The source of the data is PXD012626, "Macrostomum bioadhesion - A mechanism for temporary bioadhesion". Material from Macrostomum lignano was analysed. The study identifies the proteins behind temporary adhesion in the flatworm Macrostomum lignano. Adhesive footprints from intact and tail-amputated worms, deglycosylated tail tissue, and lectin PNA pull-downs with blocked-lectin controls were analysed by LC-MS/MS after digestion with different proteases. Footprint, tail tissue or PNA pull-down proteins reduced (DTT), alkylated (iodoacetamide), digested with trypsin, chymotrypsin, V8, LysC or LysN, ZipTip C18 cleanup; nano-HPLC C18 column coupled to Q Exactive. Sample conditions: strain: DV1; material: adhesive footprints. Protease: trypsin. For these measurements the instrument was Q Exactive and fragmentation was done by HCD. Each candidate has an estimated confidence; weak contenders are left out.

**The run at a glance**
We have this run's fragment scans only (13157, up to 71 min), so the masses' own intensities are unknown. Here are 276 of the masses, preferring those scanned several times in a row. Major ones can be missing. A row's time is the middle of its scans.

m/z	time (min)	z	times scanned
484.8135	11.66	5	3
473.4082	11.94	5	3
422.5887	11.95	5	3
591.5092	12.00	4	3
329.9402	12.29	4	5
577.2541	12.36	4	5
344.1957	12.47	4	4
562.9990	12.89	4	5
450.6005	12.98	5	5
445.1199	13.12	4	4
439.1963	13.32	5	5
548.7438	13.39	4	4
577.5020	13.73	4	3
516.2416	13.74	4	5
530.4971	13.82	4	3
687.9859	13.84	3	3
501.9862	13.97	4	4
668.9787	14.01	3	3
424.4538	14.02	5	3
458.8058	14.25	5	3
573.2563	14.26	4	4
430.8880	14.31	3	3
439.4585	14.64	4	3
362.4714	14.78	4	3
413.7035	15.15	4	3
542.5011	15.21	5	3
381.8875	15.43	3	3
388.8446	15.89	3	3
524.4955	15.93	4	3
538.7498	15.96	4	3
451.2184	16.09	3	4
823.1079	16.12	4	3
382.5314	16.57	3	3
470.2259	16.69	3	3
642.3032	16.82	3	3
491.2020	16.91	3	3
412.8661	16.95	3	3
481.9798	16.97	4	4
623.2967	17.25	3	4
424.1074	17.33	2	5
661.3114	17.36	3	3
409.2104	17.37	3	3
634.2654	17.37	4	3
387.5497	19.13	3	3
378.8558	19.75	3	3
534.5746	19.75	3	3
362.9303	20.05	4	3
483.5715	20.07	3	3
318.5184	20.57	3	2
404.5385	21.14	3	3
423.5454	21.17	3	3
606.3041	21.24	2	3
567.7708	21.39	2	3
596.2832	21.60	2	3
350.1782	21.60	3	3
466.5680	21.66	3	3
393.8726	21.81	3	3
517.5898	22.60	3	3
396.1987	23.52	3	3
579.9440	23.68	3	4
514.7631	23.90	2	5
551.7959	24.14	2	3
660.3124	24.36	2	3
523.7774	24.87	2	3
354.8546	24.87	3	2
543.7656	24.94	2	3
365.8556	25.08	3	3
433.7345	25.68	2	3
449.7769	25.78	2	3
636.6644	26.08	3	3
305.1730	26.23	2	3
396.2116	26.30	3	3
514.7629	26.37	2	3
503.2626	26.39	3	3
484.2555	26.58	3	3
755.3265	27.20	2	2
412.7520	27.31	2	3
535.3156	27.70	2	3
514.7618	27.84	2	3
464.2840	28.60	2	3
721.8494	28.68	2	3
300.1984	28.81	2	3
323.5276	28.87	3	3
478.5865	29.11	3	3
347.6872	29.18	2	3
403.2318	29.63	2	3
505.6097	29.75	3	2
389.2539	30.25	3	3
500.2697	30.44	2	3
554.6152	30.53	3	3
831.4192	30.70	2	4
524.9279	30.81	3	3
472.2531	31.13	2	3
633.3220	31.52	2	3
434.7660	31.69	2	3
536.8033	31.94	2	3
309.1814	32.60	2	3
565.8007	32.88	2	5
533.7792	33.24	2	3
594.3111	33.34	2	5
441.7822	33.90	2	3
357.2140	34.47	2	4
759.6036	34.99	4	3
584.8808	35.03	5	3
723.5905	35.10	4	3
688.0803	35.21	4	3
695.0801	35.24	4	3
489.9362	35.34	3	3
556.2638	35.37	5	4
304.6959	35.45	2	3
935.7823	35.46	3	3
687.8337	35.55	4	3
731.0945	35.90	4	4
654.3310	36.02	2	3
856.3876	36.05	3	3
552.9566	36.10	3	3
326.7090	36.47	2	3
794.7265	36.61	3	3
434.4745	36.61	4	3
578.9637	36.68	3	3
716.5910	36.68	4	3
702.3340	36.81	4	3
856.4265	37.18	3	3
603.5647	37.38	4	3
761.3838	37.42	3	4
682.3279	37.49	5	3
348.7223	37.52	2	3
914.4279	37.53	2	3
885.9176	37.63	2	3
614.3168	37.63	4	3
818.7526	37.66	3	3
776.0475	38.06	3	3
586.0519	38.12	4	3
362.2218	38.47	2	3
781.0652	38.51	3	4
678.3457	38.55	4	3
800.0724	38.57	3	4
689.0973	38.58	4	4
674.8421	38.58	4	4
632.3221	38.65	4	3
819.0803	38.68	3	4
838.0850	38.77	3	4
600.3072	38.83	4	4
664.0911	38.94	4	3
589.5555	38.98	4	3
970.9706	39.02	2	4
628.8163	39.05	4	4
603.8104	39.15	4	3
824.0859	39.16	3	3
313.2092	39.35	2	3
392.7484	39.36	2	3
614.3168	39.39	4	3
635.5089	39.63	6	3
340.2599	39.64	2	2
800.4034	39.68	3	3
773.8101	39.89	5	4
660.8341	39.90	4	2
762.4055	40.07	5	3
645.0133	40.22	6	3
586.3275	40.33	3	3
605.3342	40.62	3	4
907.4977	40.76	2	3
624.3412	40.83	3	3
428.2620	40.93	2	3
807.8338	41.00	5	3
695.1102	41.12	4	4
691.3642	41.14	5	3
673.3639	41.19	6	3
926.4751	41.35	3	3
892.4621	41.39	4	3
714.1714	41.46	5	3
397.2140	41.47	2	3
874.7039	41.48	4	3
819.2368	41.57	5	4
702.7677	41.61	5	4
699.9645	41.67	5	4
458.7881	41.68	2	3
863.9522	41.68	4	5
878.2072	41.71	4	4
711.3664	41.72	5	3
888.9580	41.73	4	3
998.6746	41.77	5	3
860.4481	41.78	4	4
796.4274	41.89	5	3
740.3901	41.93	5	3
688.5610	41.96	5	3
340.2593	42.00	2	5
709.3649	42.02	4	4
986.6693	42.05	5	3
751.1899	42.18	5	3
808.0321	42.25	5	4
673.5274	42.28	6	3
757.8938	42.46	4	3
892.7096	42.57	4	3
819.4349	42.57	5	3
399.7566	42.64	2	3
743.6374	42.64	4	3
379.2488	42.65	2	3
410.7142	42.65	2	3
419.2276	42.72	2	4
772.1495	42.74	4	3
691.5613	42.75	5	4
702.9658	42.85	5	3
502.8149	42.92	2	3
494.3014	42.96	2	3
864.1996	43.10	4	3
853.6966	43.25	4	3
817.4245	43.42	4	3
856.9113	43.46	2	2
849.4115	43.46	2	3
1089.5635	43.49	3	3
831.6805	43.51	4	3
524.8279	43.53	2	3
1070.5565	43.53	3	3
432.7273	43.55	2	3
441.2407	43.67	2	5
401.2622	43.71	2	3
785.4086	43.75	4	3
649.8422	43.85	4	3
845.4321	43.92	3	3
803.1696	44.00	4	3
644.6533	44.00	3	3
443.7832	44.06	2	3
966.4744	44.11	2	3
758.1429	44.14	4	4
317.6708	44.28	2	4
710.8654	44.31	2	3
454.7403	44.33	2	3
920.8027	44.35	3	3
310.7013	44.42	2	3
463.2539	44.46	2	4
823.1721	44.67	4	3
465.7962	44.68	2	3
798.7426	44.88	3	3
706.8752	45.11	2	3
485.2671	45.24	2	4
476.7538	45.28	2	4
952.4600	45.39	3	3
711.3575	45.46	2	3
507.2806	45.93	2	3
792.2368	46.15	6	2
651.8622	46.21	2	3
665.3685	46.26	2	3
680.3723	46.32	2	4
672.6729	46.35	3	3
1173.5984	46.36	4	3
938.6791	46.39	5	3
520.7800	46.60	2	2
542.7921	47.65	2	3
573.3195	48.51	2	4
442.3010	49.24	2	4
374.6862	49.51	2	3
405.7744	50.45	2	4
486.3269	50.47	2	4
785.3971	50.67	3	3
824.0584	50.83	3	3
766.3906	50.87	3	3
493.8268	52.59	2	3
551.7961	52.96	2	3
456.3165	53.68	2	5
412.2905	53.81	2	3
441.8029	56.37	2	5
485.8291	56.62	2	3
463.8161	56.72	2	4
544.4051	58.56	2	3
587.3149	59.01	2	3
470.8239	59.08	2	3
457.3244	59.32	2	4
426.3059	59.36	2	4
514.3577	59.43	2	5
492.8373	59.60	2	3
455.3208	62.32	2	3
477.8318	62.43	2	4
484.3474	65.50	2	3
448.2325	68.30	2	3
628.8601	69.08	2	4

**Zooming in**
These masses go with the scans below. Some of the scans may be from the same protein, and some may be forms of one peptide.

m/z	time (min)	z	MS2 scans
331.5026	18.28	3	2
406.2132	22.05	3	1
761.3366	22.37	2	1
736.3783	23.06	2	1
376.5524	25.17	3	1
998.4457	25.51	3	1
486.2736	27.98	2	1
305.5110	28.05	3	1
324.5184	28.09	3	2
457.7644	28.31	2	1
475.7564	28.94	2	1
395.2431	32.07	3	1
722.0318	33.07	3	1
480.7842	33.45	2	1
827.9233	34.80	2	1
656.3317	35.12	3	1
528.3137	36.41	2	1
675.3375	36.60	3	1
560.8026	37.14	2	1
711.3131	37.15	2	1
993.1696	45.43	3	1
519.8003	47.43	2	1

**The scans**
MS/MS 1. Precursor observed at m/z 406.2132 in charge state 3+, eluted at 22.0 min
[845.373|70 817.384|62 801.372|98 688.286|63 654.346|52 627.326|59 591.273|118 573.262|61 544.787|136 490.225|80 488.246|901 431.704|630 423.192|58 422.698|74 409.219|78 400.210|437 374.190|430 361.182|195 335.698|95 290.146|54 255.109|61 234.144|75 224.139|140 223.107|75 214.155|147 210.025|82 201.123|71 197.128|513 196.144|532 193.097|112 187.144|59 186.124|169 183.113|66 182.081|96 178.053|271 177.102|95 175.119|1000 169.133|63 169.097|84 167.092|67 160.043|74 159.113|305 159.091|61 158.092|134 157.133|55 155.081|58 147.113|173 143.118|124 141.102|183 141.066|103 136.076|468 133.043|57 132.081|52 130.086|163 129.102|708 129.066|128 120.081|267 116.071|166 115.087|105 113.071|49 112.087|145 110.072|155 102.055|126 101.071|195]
Potential peptides:
1. QLLDRTEADR - 99%
From: VWFD domain-containing protein (A0A1I8GGF5)
Annotation: 175.119 (y1), 290.146 (y2), 361.182 (y3), 490.225 (y4), 591.273 (y5), 374.190 (y6²⁺), 431.704 (y7²⁺), 488.246 (y8²⁺), 544.787 (y9²⁺), 158.092 (y1-NH3), 573.262 (y5-H2O), 845.373 (y7-NH3), 422.698 (y7-H2O²⁺), 423.192 (y7-NH3²⁺), 224.139 (b2-H2O), 101.071 (a1), 214.155 (a2), 400.210 (parent-H2O³⁺), 102.055 (Imm-E), 112.087 (Imm-R-NH3)

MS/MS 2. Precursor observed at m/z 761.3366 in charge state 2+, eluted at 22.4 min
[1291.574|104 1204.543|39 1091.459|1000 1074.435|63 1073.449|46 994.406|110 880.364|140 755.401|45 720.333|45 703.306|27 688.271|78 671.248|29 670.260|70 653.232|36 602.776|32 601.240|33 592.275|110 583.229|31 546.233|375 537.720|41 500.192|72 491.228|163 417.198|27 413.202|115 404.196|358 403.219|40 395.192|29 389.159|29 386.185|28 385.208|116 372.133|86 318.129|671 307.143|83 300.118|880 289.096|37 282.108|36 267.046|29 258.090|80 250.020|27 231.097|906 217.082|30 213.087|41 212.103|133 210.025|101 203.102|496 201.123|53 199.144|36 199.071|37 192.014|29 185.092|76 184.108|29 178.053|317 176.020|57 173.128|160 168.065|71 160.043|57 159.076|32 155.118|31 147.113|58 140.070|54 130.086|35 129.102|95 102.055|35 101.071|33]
Potential peptides:
1. TESLPNC[Carbamidomethyl]QTSPC[Carbamidomethyl]K - 99%
From: VWFD domain-containing protein (A0A1I8GGF5)
Annotation: 147.113 (y1), 307.143 (y2), 404.196 (y3), 491.228 (y4), 592.275 (y5), 720.333 (y6), 880.364 (y7), 994.406 (y8), 1091.459 (y9), 546.233 (y9²⁺), 1204.543 (y10), 602.776 (y10²⁺), 1291.574 (y11), 231.097 (b2), 318.129 (b3), 129.102 (y1-H2O), 130.086 (y1-NH3), 386.185 (y3-H2O), 703.306 (y6-NH3), 1073.449 (y9-H2O), 1074.435 (y9-NH3), 537.720 (y9-NH3²⁺), 213.087 (b2-H2O), 300.118 (b3-H2O), 413.202 (b4-H2O), 203.102 (a2), 173.128 (internal SL-CO), 184.108 (internal PN-CO), 185.092 (internal SP), 199.071 (internal ES-H2O), 201.123 (internal SL), 212.103 (internal PN), 217.082 (internal ES), 258.090 (internal PC[Carbamidomethyl]), 289.096 (internal C[Carbamidomethyl]Q), 372.133 (internal PNC[Carbamidomethyl]), 500.192 (internal PNC[Carbamidomethyl]Q), 601.240 (internal PNC[Carbamidomethyl]QT), 688.271 (internal PNC[Carbamidomethyl]QTS), 101.071 (Imm-Q), 102.055 (Imm-E)

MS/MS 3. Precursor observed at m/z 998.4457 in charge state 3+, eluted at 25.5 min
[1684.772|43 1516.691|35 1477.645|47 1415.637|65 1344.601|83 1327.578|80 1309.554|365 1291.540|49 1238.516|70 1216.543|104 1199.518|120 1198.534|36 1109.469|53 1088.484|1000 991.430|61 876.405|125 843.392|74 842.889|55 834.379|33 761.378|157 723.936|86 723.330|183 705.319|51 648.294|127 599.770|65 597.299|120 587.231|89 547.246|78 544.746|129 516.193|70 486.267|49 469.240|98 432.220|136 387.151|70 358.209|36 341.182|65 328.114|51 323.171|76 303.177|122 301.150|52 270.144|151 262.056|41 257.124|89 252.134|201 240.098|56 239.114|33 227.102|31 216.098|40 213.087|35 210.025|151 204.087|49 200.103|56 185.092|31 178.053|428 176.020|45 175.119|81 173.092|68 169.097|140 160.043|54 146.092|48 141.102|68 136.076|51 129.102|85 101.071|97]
Potential peptides:
1. KYSQSEPSSDEAPATAQQPDDLTDEQR - 99%
From: VWFD domain-containing protein (A0A1I8GGF5)
Annotation: 175.119 (y1), 303.177 (y2), 432.220 (y3), 547.246 (y4), 648.294 (y5), 761.378 (y6), 876.405 (y7), 991.430 (y8), 1088.484 (y9), 544.746 (y9²⁺), 1216.543 (y10), 1344.601 (y11), 1415.637 (y12), 1516.691 (y13), 1684.772 (y15), 842.889 (y15²⁺), 723.330 (b6), 1109.469 (b10), 1238.516 (b11), 1309.554 (b12), 1477.645 (b14), 1198.534 (y10-H2O), 1199.518 (y10-NH3), 599.770 (y10-H2O²⁺), 1327.578 (y11-NH3), 834.379 (y15-NH3²⁺), 705.319 (b6-H2O), 1291.540 (b12-H2O), 141.102 (internal AP-CO), 169.097 (internal AP), 173.092 (internal AT), 185.092 (internal PS), 200.103 (internal AQ), 213.087 (internal PD), 216.098 (internal SQ), 227.102 (internal EP), 252.134 (internal PAT-H2O), 257.124 (internal QQ), 270.144 (internal PAT), 301.150 (internal TAQ), 328.114 (internal PDD), 341.182 (internal APAT), 387.151 (internal PSSD), 469.240 (internal PATAQ), 516.193 (internal PSSDE), 587.231 (internal PSSDEA), 597.299 (internal PATAQQ), 101.071 (Imm-Q), 136.076 (Imm-Y), 843.392 (y15²⁺+i)

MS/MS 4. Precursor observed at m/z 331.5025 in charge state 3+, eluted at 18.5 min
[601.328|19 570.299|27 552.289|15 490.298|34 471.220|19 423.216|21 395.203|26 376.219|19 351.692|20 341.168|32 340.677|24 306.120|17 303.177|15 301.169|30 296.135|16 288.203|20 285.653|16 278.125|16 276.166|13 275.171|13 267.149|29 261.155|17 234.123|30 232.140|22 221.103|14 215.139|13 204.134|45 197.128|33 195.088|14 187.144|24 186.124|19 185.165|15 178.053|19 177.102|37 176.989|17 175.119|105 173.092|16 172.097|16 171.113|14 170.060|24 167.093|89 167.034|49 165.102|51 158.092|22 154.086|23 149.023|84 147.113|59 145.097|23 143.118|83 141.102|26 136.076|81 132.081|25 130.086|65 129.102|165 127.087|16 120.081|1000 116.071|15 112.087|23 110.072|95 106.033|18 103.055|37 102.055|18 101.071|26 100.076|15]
Potential peptides:
1. FFQH[Carbamidomethyl]TAGK - 75%
From: VWFD domain-containing protein (A0A1I8GGF5), if the peptide is right
Annotation: 147.113 (y1), 204.134 (y2), 275.171 (y3), 376.219 (y4), 570.299 (y5), 285.653 (y5²⁺), 423.216 (y7²⁺), 129.102 (y1-H2O), 130.086 (y1-NH3), 186.124 (y2-H2O), 552.289 (y5-H2O), 340.677 (y6-H2O²⁺), 341.168 (y6-NH3²⁺), 267.149 (a2), 395.203 (a3), 145.097 (internal TA-CO), 173.092 (internal TA), 278.125 (internal H[Carbamidomethyl]T-H2O), 296.135 (internal H[Carbamidomethyl]T), 101.071 (Imm-Q), 110.072 (Imm-H), 120.081 (Imm-F)

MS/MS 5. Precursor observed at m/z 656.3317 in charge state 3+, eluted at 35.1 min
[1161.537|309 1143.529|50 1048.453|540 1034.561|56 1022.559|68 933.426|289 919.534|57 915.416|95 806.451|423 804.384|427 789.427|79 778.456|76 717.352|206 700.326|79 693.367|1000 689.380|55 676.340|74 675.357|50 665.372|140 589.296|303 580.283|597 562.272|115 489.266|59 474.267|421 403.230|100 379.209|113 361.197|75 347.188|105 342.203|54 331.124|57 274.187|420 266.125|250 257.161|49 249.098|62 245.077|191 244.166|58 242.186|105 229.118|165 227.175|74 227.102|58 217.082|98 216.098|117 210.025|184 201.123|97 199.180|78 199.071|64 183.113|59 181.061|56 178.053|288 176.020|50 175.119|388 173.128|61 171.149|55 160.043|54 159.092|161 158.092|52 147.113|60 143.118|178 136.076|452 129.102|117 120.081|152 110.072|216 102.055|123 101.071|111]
Potential peptides:
1. HQLSNLLLDESQDAEVR - 99%
From: VWFD domain-containing protein (A0A1I8GGF5)
Annotation: 175.119 (y1), 274.187 (y2), 403.230 (y3), 474.267 (y4), 589.296 (y5), 717.352 (y6), 804.384 (y7), 933.426 (y8), 1048.453 (y9), 1161.537 (y10), 266.125 (b2), 379.209 (b3), 580.283 (b5), 693.367 (b6), 347.188 (b6²⁺), 806.451 (b7), 919.534 (b8), 1034.561 (b9), 158.092 (y1-NH3), 257.161 (y2-NH3), 700.326 (y6-NH3), 915.416 (y8-H2O), 1143.529 (y10-H2O), 249.098 (b2-NH3), 361.197 (b3-H2O), 562.272 (b5-H2O), 675.357 (b6-H2O), 676.340 (b6-NH3), 789.427 (b7-NH3), 665.372 (a6), 778.456 (a7), 173.128 (internal LS-CO), 183.113 (internal LS-H2O), 199.071 (internal ES-H2O), 199.180 (internal LL-CO), 201.123 (internal LS), 216.098 (internal SQ), 217.082 (internal ES), 227.175 (internal LL), 229.118 (internal LD), 245.077 (internal DE), 331.124 (internal SQD), 342.203 (internal LLD), 101.071 (Imm-Q), 102.055 (Imm-E), 110.072 (Imm-H)

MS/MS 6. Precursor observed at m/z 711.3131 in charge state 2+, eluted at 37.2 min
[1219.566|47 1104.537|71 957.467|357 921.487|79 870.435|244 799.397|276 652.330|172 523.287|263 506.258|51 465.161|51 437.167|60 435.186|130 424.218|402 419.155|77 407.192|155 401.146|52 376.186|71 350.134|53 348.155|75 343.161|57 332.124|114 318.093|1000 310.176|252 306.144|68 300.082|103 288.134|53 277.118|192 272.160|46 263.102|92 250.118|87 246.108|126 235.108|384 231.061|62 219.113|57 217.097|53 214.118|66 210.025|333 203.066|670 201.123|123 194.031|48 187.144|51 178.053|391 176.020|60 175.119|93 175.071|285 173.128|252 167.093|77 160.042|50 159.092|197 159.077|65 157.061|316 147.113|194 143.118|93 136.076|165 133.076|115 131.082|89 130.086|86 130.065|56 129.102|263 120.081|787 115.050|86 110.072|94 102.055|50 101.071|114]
Potential peptides:
1. SDDFSAFEVNYK - 99%
From: VWFD domain-containing protein (A0A1I8GGF5)
Annotation: 147.113 (y1), 310.176 (y2), 424.218 (y3), 523.287 (y4), 652.330 (y5), 799.397 (y6), 870.435 (y7), 957.467 (y8), 1104.537 (y9), 1219.566 (y10), 203.066 (b2), 318.093 (b3), 465.161 (b4), 129.102 (y1-H2O), 130.086 (y1-NH3), 407.192 (y3-NH3), 506.258 (y4-NH3), 300.082 (b3-H2O), 175.071 (a2), 437.167 (a4), 131.082 (internal SA-CO), 159.077 (internal SA), 214.118 (internal VN), 217.097 (internal FS-H2O), 219.113 (internal AF), 231.061 (internal DD), 235.108 (internal FS), 263.102 (internal DF), 277.118 (internal FE), 288.134 (internal FSA-H2O), 306.144 (internal FSA), 332.124 (internal DFS-H2O), 343.161 (internal EVN), 348.155 (internal AFE), 350.134 (internal DFS), 376.186 (internal FEV), 435.186 (internal SAFE), 102.055 (Imm-E), 120.081 (Imm-F), 136.076 (Imm-Y)

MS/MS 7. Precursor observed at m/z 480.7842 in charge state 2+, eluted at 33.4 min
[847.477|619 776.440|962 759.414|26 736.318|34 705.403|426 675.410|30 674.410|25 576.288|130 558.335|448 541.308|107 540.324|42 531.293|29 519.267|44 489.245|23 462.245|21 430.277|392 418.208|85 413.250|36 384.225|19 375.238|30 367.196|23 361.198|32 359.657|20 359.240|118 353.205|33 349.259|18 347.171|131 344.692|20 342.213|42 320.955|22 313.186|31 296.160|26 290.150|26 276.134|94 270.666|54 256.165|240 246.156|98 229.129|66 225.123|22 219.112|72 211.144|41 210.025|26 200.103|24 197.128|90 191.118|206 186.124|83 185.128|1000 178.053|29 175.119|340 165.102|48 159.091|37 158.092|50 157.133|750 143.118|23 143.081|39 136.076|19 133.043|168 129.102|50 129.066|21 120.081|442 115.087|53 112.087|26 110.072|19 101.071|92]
Potential peptides:
1. IAAFQALAR - 99%
From: VWFD domain-containing protein (A0A1I8GGF5)
Annotation: 175.119 (y1), 246.156 (y2), 359.240 (y3), 430.277 (y4), 558.335 (y5), 705.403 (y6), 353.205 (y6²⁺), 776.440 (y7), 847.477 (y8), 185.128 (b2), 256.165 (b3), 531.293 (b5), 158.092 (y1-NH3), 229.129 (y2-NH3), 342.213 (y3-NH3), 413.250 (y4-NH3), 541.308 (y5-NH3), 344.692 (y6-NH3²⁺), 759.414 (y7-NH3), 157.133 (a2), 115.087 (internal AA-CO), 143.081 (internal AA), 191.118 (internal AF-CO), 200.103 (internal QA), 219.112 (internal AF), 276.134 (internal FQ), 290.150 (internal AAF), 313.186 (internal QAL), 347.171 (internal AFQ), 384.225 (internal QALA), 418.208 (internal AAFQ), 101.071 (Imm-Q), 112.087 (Imm-R-NH3), 120.081 (Imm-F)

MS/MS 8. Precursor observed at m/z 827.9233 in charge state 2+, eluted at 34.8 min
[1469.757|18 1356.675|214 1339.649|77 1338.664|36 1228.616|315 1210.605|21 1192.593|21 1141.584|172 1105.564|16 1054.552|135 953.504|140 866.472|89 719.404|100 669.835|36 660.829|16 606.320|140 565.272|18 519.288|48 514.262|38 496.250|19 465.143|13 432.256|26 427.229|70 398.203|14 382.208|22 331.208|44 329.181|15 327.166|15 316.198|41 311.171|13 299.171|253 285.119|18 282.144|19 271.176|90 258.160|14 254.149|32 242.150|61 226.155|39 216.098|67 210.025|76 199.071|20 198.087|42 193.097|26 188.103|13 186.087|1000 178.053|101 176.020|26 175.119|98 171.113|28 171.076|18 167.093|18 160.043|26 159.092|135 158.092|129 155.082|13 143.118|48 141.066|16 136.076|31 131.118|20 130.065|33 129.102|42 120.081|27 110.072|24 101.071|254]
Potential peptides:
1. [Carbamidomethyl]-AGIQSSTSFLSSTGVR - 70%
From: VWFD domain-containing protein (A0A1I8GGF5), if the peptide is right
Annotation: 175.119 (y1), 331.208 (y3), 432.256 (y4), 519.288 (y5), 606.320 (y6), 719.404 (y7), 866.472 (y8), 953.504 (y9), 1054.552 (y10), 1141.584 (y11), 1228.616 (y12), 1356.675 (y13), 1469.757 (y14), 186.087 (b2), 299.171 (b3), 427.229 (b4), 514.262 (b5), 1210.605 (y12-H2O), 1338.664 (y13-H2O), 1339.649 (y13-NH3), 669.835 (y13-H2O²⁺), 496.250 (b5-H2O), 101.071 (a1), 158.092 (a2), 271.176 (a3), 143.118 (internal GI-CO), 171.113 (internal GI), 188.103 (internal QS-CO), 198.087 (internal QS-H2O), 216.098 (internal QS), 242.150 (internal IQ), 311.171 (internal IQS-H2O), 329.181 (internal IQS), 120.081 (Imm-F)

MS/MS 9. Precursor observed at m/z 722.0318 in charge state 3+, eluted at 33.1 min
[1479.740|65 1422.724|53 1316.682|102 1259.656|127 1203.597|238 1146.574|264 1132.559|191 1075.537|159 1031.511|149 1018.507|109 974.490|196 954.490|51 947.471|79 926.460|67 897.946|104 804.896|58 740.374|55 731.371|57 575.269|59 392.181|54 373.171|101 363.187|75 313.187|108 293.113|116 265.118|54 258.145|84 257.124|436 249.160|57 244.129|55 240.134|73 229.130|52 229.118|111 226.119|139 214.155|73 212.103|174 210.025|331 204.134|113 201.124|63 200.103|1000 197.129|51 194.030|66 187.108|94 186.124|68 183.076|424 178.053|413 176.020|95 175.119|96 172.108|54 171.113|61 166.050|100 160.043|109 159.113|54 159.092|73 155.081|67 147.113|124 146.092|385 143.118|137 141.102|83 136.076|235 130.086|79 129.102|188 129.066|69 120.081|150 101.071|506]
Potential peptides: no reliable match

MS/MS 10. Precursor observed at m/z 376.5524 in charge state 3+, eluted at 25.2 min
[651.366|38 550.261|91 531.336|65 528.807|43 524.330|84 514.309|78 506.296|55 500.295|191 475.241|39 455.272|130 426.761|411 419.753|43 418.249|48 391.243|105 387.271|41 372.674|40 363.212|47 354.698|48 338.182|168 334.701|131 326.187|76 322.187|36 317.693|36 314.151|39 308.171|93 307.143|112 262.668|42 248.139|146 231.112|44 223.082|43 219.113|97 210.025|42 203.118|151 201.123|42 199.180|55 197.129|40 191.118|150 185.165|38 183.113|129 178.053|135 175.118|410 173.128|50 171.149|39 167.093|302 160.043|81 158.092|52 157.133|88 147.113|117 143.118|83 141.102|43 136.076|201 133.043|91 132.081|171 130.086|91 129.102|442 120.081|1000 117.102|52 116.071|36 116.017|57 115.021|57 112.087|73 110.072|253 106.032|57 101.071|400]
Potential peptides:
1. [Carbamidomethyl]-AFALHSLRR - 70%
From: VWFD domain-containing protein (A0A1I8GGF5), if the peptide is right
Annotation: 175.118 (y1), 531.336 (y4), 334.701 (y5²⁺), 391.243 (y6²⁺), 426.761 (y7²⁺), 500.295 (y8²⁺), 158.092 (y1-NH3), 514.309 (y4-NH3), 651.366 (y5-NH3), 326.187 (y5-NH3²⁺), 418.249 (y7-NH3²⁺), 101.071 (a1), 248.139 (a2), 173.128 (internal SL-CO), 183.113 (internal SL-H2O), 191.118 (internal FA-CO), 201.123 (internal SL), 219.113 (internal FA), 322.187 (internal ALH), 338.182 (internal LHS), 110.072 (Imm-H), 112.087 (Imm-R-NH3), 120.081 (Imm-F)

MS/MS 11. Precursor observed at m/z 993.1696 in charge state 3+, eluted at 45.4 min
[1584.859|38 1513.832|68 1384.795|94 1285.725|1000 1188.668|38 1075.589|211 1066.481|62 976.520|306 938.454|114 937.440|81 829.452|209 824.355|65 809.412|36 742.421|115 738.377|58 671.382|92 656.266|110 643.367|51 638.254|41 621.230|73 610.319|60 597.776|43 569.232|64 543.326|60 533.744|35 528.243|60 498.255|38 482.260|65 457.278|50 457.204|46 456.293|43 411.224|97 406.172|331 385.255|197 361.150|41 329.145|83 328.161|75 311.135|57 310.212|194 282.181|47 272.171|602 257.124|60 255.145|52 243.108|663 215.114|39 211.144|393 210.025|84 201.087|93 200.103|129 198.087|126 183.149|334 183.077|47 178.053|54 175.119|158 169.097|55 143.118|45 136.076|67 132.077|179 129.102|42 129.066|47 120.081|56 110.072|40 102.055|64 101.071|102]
Potential peptides:
1. [Carbamidomethyl]-GQYYSPALEAGAQAEVPIVFSAQSAIPR - 70%
From: VWFD domain-containing protein (A0A1I8GGF5), if the peptide is right
Annotation: 175.119 (y1), 272.171 (y2), 385.255 (y3), 456.293 (y4), 543.326 (y5), 671.382 (y6), 742.421 (y7), 829.452 (y8), 976.520 (y9), 1075.589 (y10), 1188.668 (y11), 1285.725 (y12), 643.367 (y12²⁺), 1384.795 (y13), 1513.832 (y14), 1584.859 (y15), 243.108 (b2), 406.172 (b3), 569.232 (b4), 656.266 (b5), 824.355 (b7), 937.440 (b8), 1066.481 (b9), 255.145 (y2-NH3), 638.254 (b5-H2O), 215.114 (a2), 129.066 (internal AG), 169.097 (internal PA), 183.077 (internal EA-H2O), 183.149 (internal PI-CO), 200.103 (internal AQ), 201.087 (internal EA), 211.144 (internal PI), 257.124 (internal GAQ), 282.181 (internal PAL), 310.212 (internal VPI), 311.135 (internal QAE-H2O), 328.161 (internal AGAQ), 329.145 (internal QAE), 411.224 (internal PALE), 457.278 (internal PIVF), 482.260 (internal PALEA), 101.071 (Imm-Q), 102.055 (Imm-E), 120.081 (Imm-F), 136.076 (Imm-Y)

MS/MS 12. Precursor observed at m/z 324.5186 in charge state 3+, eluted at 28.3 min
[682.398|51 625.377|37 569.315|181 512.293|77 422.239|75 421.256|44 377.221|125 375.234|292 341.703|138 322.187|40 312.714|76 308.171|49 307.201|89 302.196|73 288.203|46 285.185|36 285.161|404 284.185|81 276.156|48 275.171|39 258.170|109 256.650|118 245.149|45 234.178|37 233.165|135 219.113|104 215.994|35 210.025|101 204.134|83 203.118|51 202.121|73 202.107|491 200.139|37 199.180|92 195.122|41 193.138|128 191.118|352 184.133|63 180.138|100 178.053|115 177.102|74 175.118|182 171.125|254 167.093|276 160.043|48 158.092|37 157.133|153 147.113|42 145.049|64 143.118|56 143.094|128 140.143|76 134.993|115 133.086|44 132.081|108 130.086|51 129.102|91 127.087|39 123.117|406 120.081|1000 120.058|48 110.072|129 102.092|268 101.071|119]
Potential peptides:
1. AFALH[Carbamidomethyl]SLR - 75%
From: VWFD domain-containing protein (A0A1I8GGF5), if the peptide is right
Annotation: 175.118 (y1), 288.203 (y2), 375.234 (y3), 569.315 (y4), 285.161 (y4²⁺), 682.398 (y5), 341.703 (y5²⁺), 377.221 (y6²⁺), 219.113 (b2), 158.092 (y1-NH3), 276.156 (y4-H2O²⁺), 191.118 (a2), 110.072 (Imm-H), 120.081 (Imm-F)

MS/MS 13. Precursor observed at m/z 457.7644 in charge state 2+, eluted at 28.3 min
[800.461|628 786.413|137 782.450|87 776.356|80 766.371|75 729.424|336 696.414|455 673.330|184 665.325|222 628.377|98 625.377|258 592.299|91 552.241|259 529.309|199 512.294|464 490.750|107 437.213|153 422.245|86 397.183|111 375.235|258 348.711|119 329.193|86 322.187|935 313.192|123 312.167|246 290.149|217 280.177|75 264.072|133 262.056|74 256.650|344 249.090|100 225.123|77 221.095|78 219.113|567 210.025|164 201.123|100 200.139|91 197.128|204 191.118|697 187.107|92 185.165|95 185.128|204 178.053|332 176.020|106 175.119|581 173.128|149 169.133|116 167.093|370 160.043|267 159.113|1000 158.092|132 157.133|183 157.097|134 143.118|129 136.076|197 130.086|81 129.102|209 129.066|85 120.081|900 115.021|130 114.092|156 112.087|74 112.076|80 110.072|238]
Potential peptides:
1. AFALHSLR - 99%
From: VWFD domain-containing protein (A0A1I8GGF5)
Annotation: 175.119 (y1), 375.235 (y3), 512.294 (y4), 256.650 (y4²⁺), 625.377 (y5), 313.192 (y5²⁺), 696.414 (y6), 348.711 (y6²⁺), 422.245 (y7²⁺), 219.113 (b2), 290.149 (b3), 158.092 (y1-NH3), 191.118 (a2), 322.187 (internal ALH), 110.072 (Imm-H), 112.087 (Imm-R-NH3), 120.081 (Imm-F)

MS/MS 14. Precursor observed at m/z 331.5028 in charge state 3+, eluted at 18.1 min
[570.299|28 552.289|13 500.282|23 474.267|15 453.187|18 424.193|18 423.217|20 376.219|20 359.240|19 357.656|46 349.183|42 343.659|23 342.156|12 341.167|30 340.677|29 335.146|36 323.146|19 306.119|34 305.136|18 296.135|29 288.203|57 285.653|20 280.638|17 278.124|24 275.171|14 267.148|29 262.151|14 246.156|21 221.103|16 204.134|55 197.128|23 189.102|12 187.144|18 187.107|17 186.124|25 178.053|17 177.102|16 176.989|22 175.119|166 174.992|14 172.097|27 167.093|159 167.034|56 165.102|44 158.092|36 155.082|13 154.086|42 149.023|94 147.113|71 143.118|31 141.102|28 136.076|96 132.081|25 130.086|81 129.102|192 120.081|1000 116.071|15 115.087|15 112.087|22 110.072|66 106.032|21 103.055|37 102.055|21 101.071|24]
Potential peptides:
1. FFQH[Carbamidomethyl]TAGK - 75%
From: VWFD domain-containing protein (A0A1I8GGF5), if the peptide is right
Annotation: 147.113 (y1), 204.134 (y2), 275.171 (y3), 376.219 (y4), 570.299 (y5), 285.653 (y5²⁺), 423.217 (y7²⁺), 129.102 (y1-H2O), 130.086 (y1-NH3), 186.124 (y2-H2O), 187.107 (y2-NH3), 552.289 (y5-H2O), 340.677 (y6-H2O²⁺), 341.167 (y6-NH3²⁺), 267.148 (a2), 278.124 (internal H[Carbamidomethyl]T-H2O), 296.135 (internal H[Carbamidomethyl]T), 323.146 (internal QH[Carbamidomethyl]), 424.193 (internal QH[Carbamidomethyl]T), 101.071 (Imm-Q), 110.072 (Imm-H), 120.081 (Imm-F)

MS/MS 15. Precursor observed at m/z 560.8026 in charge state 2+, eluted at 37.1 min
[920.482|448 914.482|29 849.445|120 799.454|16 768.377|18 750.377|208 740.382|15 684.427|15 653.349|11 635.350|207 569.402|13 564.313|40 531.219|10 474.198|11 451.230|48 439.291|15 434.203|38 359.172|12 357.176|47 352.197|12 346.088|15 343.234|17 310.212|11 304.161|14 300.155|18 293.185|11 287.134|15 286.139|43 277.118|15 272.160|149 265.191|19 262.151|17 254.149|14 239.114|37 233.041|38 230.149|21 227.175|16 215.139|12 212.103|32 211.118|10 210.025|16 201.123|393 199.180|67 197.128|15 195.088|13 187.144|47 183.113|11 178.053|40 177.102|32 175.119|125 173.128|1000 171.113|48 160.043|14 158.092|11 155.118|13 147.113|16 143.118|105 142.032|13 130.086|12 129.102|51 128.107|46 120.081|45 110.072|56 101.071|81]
Potential peptides:
1. TVAVDAIFER - 99%
From: VWFD domain-containing protein (A0A1I8GGF5)
Annotation: 175.119 (y1), 304.161 (y2), 451.230 (y3), 564.313 (y4), 635.350 (y5), 750.377 (y6), 849.445 (y7), 920.482 (y8), 201.123 (b2), 272.160 (b3), 158.092 (y1-NH3), 287.134 (y2-NH3), 434.203 (y3-NH3), 183.113 (b2-H2O), 254.149 (b3-H2O), 173.128 (a2), 143.118 (internal VA-CO), 171.113 (internal VA), 277.118 (internal FE), 286.139 (internal AVD), 300.155 (internal DAI), 357.176 (internal AVDA), 120.081 (Imm-F)

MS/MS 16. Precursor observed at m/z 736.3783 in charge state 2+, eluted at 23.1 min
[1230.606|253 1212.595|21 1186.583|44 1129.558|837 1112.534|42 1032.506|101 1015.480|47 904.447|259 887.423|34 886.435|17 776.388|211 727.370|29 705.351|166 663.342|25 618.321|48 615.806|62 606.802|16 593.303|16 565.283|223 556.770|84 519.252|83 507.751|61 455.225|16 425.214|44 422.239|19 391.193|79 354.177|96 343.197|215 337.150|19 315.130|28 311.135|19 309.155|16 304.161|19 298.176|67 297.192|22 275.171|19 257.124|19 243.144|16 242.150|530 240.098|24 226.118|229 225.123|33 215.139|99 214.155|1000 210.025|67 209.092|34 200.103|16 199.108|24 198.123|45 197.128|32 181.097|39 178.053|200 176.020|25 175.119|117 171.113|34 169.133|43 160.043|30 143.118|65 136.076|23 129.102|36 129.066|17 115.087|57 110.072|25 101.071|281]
Potential peptides:
1. [Carbamidomethyl]-ALTPQQASVQSER - 85%
From: VWFD domain-containing protein (A0A1I8GGF5)
Annotation: 175.119 (y1), 304.161 (y2), 391.193 (y3), 519.252 (y4), 618.321 (y5), 705.351 (y6), 776.388 (y7), 904.447 (y8), 1032.506 (y9), 1129.558 (y10), 565.283 (y10²⁺), 1230.606 (y11), 615.806 (y11²⁺), 129.066 (b1), 242.150 (b2), 343.197 (b3), 886.435 (y8-H2O), 887.423 (y8-NH3), 1015.480 (y9-NH3), 507.751 (y9-H2O²⁺), 1112.534 (y10-NH3), 556.770 (y10-NH3²⁺), 1212.595 (y11-H2O), 606.802 (y11-H2O²⁺), 663.342 (y12-H2O²⁺), 422.239 (b4-H2O), 101.071 (a1), 214.155 (a2), 727.370 (parent-H2O²⁺), 171.113 (internal TP-CO), 181.097 (internal TP-H2O), 197.128 (internal LT-H2O), 198.123 (internal PQ-CO), 199.108 (internal TP), 200.103 (internal QA), 215.139 (internal LT), 226.118 (internal PQ), 257.124 (internal QQ), 354.177 (internal PQQ), 425.214 (internal PQQA), 455.225 (internal TPQQ)

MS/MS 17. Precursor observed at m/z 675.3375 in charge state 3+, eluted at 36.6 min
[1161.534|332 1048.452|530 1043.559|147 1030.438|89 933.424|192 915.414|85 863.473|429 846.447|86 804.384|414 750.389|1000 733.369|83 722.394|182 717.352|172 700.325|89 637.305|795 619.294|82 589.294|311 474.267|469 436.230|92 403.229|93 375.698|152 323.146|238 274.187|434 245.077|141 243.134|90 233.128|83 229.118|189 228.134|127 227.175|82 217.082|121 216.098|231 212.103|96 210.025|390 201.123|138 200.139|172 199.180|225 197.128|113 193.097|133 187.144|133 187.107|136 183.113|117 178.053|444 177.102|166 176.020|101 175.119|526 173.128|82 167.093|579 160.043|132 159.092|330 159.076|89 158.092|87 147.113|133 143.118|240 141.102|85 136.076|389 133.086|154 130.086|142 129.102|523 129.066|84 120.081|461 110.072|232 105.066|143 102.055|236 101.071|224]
Potential peptides:
1. [Carbamidomethyl]-HQLSNLLLDESQDAEVR - 50%
2. H[Carbamidomethyl]QLSNLLLDESQDAEVR - 25%
From: VWFD domain-containing protein (A0A1I8GGF5), if the peptide is right
Annotation for the first candidate: 175.119 (y1), 274.187 (y2), 403.229 (y3), 474.267 (y4), 589.294 (y5), 717.352 (y6), 804.384 (y7), 933.424 (y8), 1048.452 (y9), 1161.534 (y10), 323.146 (b2), 436.230 (b3), 637.305 (b5), 750.389 (b6), 375.698 (b6²⁺), 863.473 (b7), 158.092 (y1-NH3), 700.325 (y6-NH3), 915.414 (y8-H2O), 1030.438 (y9-H2O), 619.294 (b5-H2O), 733.369 (b6-NH3), 846.447 (b7-NH3), 167.093 (a1), 722.394 (a6), 173.128 (internal LS-CO), 183.113 (internal LS-H2O), 199.180 (internal LL-CO), 200.139 (internal NL-CO), 201.123 (internal LS), 216.098 (internal SQ), 217.082 (internal ES), 227.175 (internal LL), 228.134 (internal NL), 229.118 (internal LD), 245.077 (internal DE), 101.071 (Imm-Q), 102.055 (Imm-E), 110.072 (Imm-H)

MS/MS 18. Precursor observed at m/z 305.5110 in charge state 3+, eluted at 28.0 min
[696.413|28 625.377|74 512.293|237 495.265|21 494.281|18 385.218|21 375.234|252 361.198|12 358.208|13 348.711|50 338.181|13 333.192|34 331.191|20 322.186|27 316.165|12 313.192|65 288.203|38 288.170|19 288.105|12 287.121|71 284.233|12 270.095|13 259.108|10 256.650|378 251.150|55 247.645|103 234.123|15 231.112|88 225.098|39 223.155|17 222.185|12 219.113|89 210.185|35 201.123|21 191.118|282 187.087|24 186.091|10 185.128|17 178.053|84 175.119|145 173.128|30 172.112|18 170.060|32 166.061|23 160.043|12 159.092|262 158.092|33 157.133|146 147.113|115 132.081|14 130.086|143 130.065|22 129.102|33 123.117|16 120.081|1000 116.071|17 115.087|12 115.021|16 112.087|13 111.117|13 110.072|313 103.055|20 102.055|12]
Same neutral mass as scan 13, at another charge and at about the same time. Recurring here: scan 13's y1, y3, y4, y4²⁺, y5, y5²⁺, y6 and y6²⁺.
Potential peptides:
1. AFALHSLR - 99%
From: VWFD domain-containing protein (A0A1I8GGF5)
Annotation: 175.119 (y1), 288.203 (y2), 375.234 (y3), 512.293 (y4), 256.650 (y4²⁺), 625.377 (y5), 313.192 (y5²⁺), 696.413 (y6), 348.711 (y6²⁺), 219.113 (b2), 158.092 (y1-NH3), 358.208 (y3-NH3), 494.281 (y4-H2O), 495.265 (y4-NH3), 247.645 (y4-H2O²⁺), 385.218 (b4-H2O), 191.118 (a2), 157.133 (internal AL-CO), 173.128 (internal SL-CO), 185.128 (internal AL), 201.123 (internal SL), 223.155 (internal LH-CO), 225.098 (internal HS), 251.150 (internal LH), 322.186 (internal ALH), 338.181 (internal LHS), 110.072 (Imm-H), 112.087 (Imm-R-NH3), 120.081 (Imm-F)

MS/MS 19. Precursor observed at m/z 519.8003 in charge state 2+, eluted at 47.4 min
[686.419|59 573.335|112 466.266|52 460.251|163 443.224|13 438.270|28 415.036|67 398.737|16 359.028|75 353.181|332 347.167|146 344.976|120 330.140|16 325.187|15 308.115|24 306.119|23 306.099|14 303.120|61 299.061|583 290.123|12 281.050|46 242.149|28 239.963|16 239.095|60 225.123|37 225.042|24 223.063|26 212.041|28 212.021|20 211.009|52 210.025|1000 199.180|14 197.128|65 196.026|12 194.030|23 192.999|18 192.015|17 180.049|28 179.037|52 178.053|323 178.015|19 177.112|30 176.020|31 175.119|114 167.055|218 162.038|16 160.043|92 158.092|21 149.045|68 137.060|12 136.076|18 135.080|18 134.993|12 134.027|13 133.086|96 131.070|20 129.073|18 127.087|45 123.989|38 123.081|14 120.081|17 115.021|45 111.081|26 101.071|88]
Potential peptides:
1. [Gln->pyro-Glu]-QLQLLIGDR - 99%
From: VWFD domain-containing protein (A0A1I8GGF5)
Annotation: 175.119 (y1), 347.167 (y3), 460.251 (y4), 573.335 (y5), 686.419 (y6), 225.123 (b2), 353.181 (b3), 466.266 (b4), 158.092 (y1-NH3), 330.140 (y3-NH3), 443.224 (y4-NH3), 398.737 (y7-H2O²⁺), 197.128 (a2), 325.187 (a3), 438.270 (a4), 101.071 (Imm-Q)

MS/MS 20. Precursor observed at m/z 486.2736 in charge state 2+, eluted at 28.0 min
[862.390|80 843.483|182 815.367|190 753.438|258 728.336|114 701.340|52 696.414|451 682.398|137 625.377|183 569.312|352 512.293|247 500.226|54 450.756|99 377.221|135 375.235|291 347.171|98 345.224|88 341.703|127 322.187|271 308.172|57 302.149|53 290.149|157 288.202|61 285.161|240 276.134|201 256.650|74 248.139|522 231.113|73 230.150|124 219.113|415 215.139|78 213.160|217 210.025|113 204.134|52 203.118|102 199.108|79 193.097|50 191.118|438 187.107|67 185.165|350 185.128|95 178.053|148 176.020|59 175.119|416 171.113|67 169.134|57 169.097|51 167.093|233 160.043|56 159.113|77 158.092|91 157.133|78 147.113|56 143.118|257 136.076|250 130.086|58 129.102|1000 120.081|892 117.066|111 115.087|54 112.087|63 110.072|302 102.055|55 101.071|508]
Potential peptides: none found

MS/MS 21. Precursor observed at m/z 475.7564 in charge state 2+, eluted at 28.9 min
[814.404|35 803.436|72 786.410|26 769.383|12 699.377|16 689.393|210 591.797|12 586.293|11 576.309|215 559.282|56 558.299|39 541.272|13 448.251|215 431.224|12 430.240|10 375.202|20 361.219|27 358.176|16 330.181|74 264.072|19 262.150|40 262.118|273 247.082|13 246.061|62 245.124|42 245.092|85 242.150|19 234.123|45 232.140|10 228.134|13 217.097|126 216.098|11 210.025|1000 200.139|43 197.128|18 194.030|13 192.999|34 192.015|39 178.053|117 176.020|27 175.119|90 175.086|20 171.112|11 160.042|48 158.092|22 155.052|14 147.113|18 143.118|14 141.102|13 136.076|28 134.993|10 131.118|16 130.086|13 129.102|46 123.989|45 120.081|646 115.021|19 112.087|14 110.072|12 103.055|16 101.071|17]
Potential peptides:
1. FNIQSVSR - 99%
From: VWFD domain-containing protein (A0A1I8GGF5)
Annotation: 175.119 (y1), 262.150 (y2), 361.219 (y3), 448.251 (y4), 576.309 (y5), 689.393 (y6), 803.436 (y7), 262.118 (b2), 375.202 (b3), 158.092 (y1-NH3), 245.124 (y2-NH3), 430.240 (y4-H2O), 431.224 (y4-NH3), 558.299 (y5-H2O), 559.282 (y5-NH3), 786.410 (y7-NH3), 245.092 (b2-NH3), 358.176 (b3-NH3), 234.123 (a2), 200.139 (internal NI-CO), 216.098 (internal QS), 228.134 (internal NI), 242.150 (internal IQ), 101.071 (Imm-Q), 112.087 (Imm-R-NH3), 120.081 (Imm-F)

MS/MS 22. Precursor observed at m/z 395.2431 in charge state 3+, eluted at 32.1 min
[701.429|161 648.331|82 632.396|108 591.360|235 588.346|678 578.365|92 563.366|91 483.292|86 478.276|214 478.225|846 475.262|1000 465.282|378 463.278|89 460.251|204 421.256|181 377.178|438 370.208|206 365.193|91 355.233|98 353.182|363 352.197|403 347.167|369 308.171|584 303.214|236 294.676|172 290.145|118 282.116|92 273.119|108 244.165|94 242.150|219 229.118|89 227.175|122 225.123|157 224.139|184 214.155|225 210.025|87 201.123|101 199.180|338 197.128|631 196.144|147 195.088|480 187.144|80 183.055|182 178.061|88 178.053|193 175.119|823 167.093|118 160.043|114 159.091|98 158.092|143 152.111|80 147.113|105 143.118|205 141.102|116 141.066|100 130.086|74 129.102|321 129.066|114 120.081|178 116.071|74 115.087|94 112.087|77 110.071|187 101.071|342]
Potential peptides:
1. QLQLLIGDRK - 99%
From: VWFD domain-containing protein (A0A1I8GGF5)
Annotation: 147.113 (y1), 303.214 (y2), 152.111 (y2²⁺), 475.262 (y4), 588.346 (y5), 294.676 (y5²⁺), 701.429 (y6), 242.150 (b2), 370.208 (b3), 483.292 (b4), 129.102 (y1-H2O), 130.086 (y1-NH3), 463.278 (y8-NH3²⁺), 224.139 (b2-H2O), 225.123 (b2-NH3), 352.197 (b3-H2O), 353.182 (b3-NH3), 465.282 (b4-H2O), 578.365 (b5-H2O), 101.071 (a1), 214.155 (a2), 355.233 (internal LQL), 112.087 (Imm-R-NH3)

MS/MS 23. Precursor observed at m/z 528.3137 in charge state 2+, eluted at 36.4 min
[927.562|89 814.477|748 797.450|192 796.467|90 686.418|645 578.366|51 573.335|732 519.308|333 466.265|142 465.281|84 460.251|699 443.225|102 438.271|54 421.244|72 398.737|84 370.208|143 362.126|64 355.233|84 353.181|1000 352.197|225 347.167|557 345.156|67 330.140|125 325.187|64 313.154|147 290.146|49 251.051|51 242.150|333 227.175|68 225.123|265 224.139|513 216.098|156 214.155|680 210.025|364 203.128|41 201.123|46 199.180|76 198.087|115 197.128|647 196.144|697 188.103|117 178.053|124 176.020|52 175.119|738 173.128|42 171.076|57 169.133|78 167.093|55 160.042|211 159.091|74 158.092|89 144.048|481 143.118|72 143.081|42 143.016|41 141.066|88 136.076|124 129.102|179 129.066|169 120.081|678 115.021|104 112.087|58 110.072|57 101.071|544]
Compared with scan 19, this peptide measures about 17.03 Da heavier. The peaks in common include that scan's y1, y3, y4, y5 and y6. Moved by the same mass: scan 19's b2 to 242.150, b3 to 370.208.
Potential peptides:
1. QLQLLIGDR - 99%
From: VWFD domain-containing protein (A0A1I8GGF5)
Annotation: 175.119 (y1), 290.146 (y2), 347.167 (y3), 460.251 (y4), 573.335 (y5), 686.418 (y6), 814.477 (y7), 927.562 (y8), 242.150 (b2), 370.208 (b3), 158.092 (y1-NH3), 330.140 (y3-NH3), 443.225 (y4-NH3), 796.467 (y7-H2O), 797.450 (y7-NH3), 398.737 (y7-H2O²⁺), 224.139 (b2-H2O), 225.123 (b2-NH3), 352.197 (b3-H2O), 353.181 (b3-NH3), 465.281 (b4-H2O), 466.265 (b4-NH3), 578.366 (b5-H2O), 101.071 (a1), 214.155 (a2), 519.308 (parent-H2O²⁺), 199.180 (internal LL-CO), 227.175 (internal LL), 355.233 (internal LQL), 112.087 (Imm-R-NH3)

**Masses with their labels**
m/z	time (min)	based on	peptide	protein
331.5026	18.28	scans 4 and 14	FFQH[Carbamidomethyl]TAGK (uncertain)	VWFD domain-containing protein (A0A1I8GGF5), if the peptide is right
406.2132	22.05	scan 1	QLLDRTEADR	VWFD domain-containing protein (A0A1I8GGF5)
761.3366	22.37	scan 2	TESLPNC[Carbamidomethyl]QTSPC[Carbamidomethyl]K	VWFD domain-containing protein (A0A1I8GGF5)
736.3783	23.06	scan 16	[Carbamidomethyl]-ALTPQQASVQSER	VWFD domain-containing protein (A0A1I8GGF5)
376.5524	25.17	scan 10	[Carbamidomethyl]-AFALHSLRR (uncertain)	VWFD domain-containing protein (A0A1I8GGF5), if the peptide is right
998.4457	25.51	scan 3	KYSQSEPSSDEAPATAQQPDDLTDEQR	VWFD domain-containing protein (A0A1I8GGF5)
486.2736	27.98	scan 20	not assigned	-
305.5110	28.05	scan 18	AFALHSLR	VWFD domain-containing protein (A0A1I8GGF5)
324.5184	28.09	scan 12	AFALH[Carbamidomethyl]SLR (uncertain)	VWFD domain-containing protein (A0A1I8GGF5), if the peptide is right
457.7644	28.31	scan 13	AFALHSLR	VWFD domain-containing protein (A0A1I8GGF5)
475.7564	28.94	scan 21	FNIQSVSR	VWFD domain-containing protein (A0A1I8GGF5)
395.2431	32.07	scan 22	QLQLLIGDRK	VWFD domain-containing protein (A0A1I8GGF5)
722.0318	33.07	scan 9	not assigned	-
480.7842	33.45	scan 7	IAAFQALAR	VWFD domain-containing protein (A0A1I8GGF5)
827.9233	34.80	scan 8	[Carbamidomethyl]-AGIQSSTSFLSSTGVR (uncertain)	VWFD domain-containing protein (A0A1I8GGF5), if the peptide is right
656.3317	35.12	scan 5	HQLSNLLLDESQDAEVR	VWFD domain-containing protein (A0A1I8GGF5)
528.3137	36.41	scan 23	QLQLLIGDR	VWFD domain-containing protein (A0A1I8GGF5)
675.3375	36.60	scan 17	[Carbamidomethyl]-HQLSNLLLDESQDAEVR (only a guess)	VWFD domain-containing protein (A0A1I8GGF5), if the peptide is right
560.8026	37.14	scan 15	TVAVDAIFER	VWFD domain-containing protein (A0A1I8GGF5)
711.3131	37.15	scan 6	SDDFSAFEVNYK	VWFD domain-containing protein (A0A1I8GGF5)
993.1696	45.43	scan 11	[Carbamidomethyl]-GQYYSPALEAGAQAEVPIVFSAQSAIPR (uncertain)	VWFD domain-containing protein (A0A1I8GGF5), if the peptide is right
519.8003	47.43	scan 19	[Gln->pyro-Glu]-QLQLLIGDR	VWFD domain-containing protein (A0A1I8GGF5)

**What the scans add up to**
- Scans 1, 2, 3, 5, 6, 7, 13, 15, 16, 18, 19, 21, 22 and 23: 12 peptides of VWFD domain-containing protein (A0A1I8GGF5). These scans cover residues 562-569, 580-605, 620-629, 747-773, 892-901, 967-979, 997-1009, 1024-1035, 1044-1053 and 1061-1068 of its 3924 residues. Scans 4, 8, 10, 11, 12, 14 and 17 may belong here too.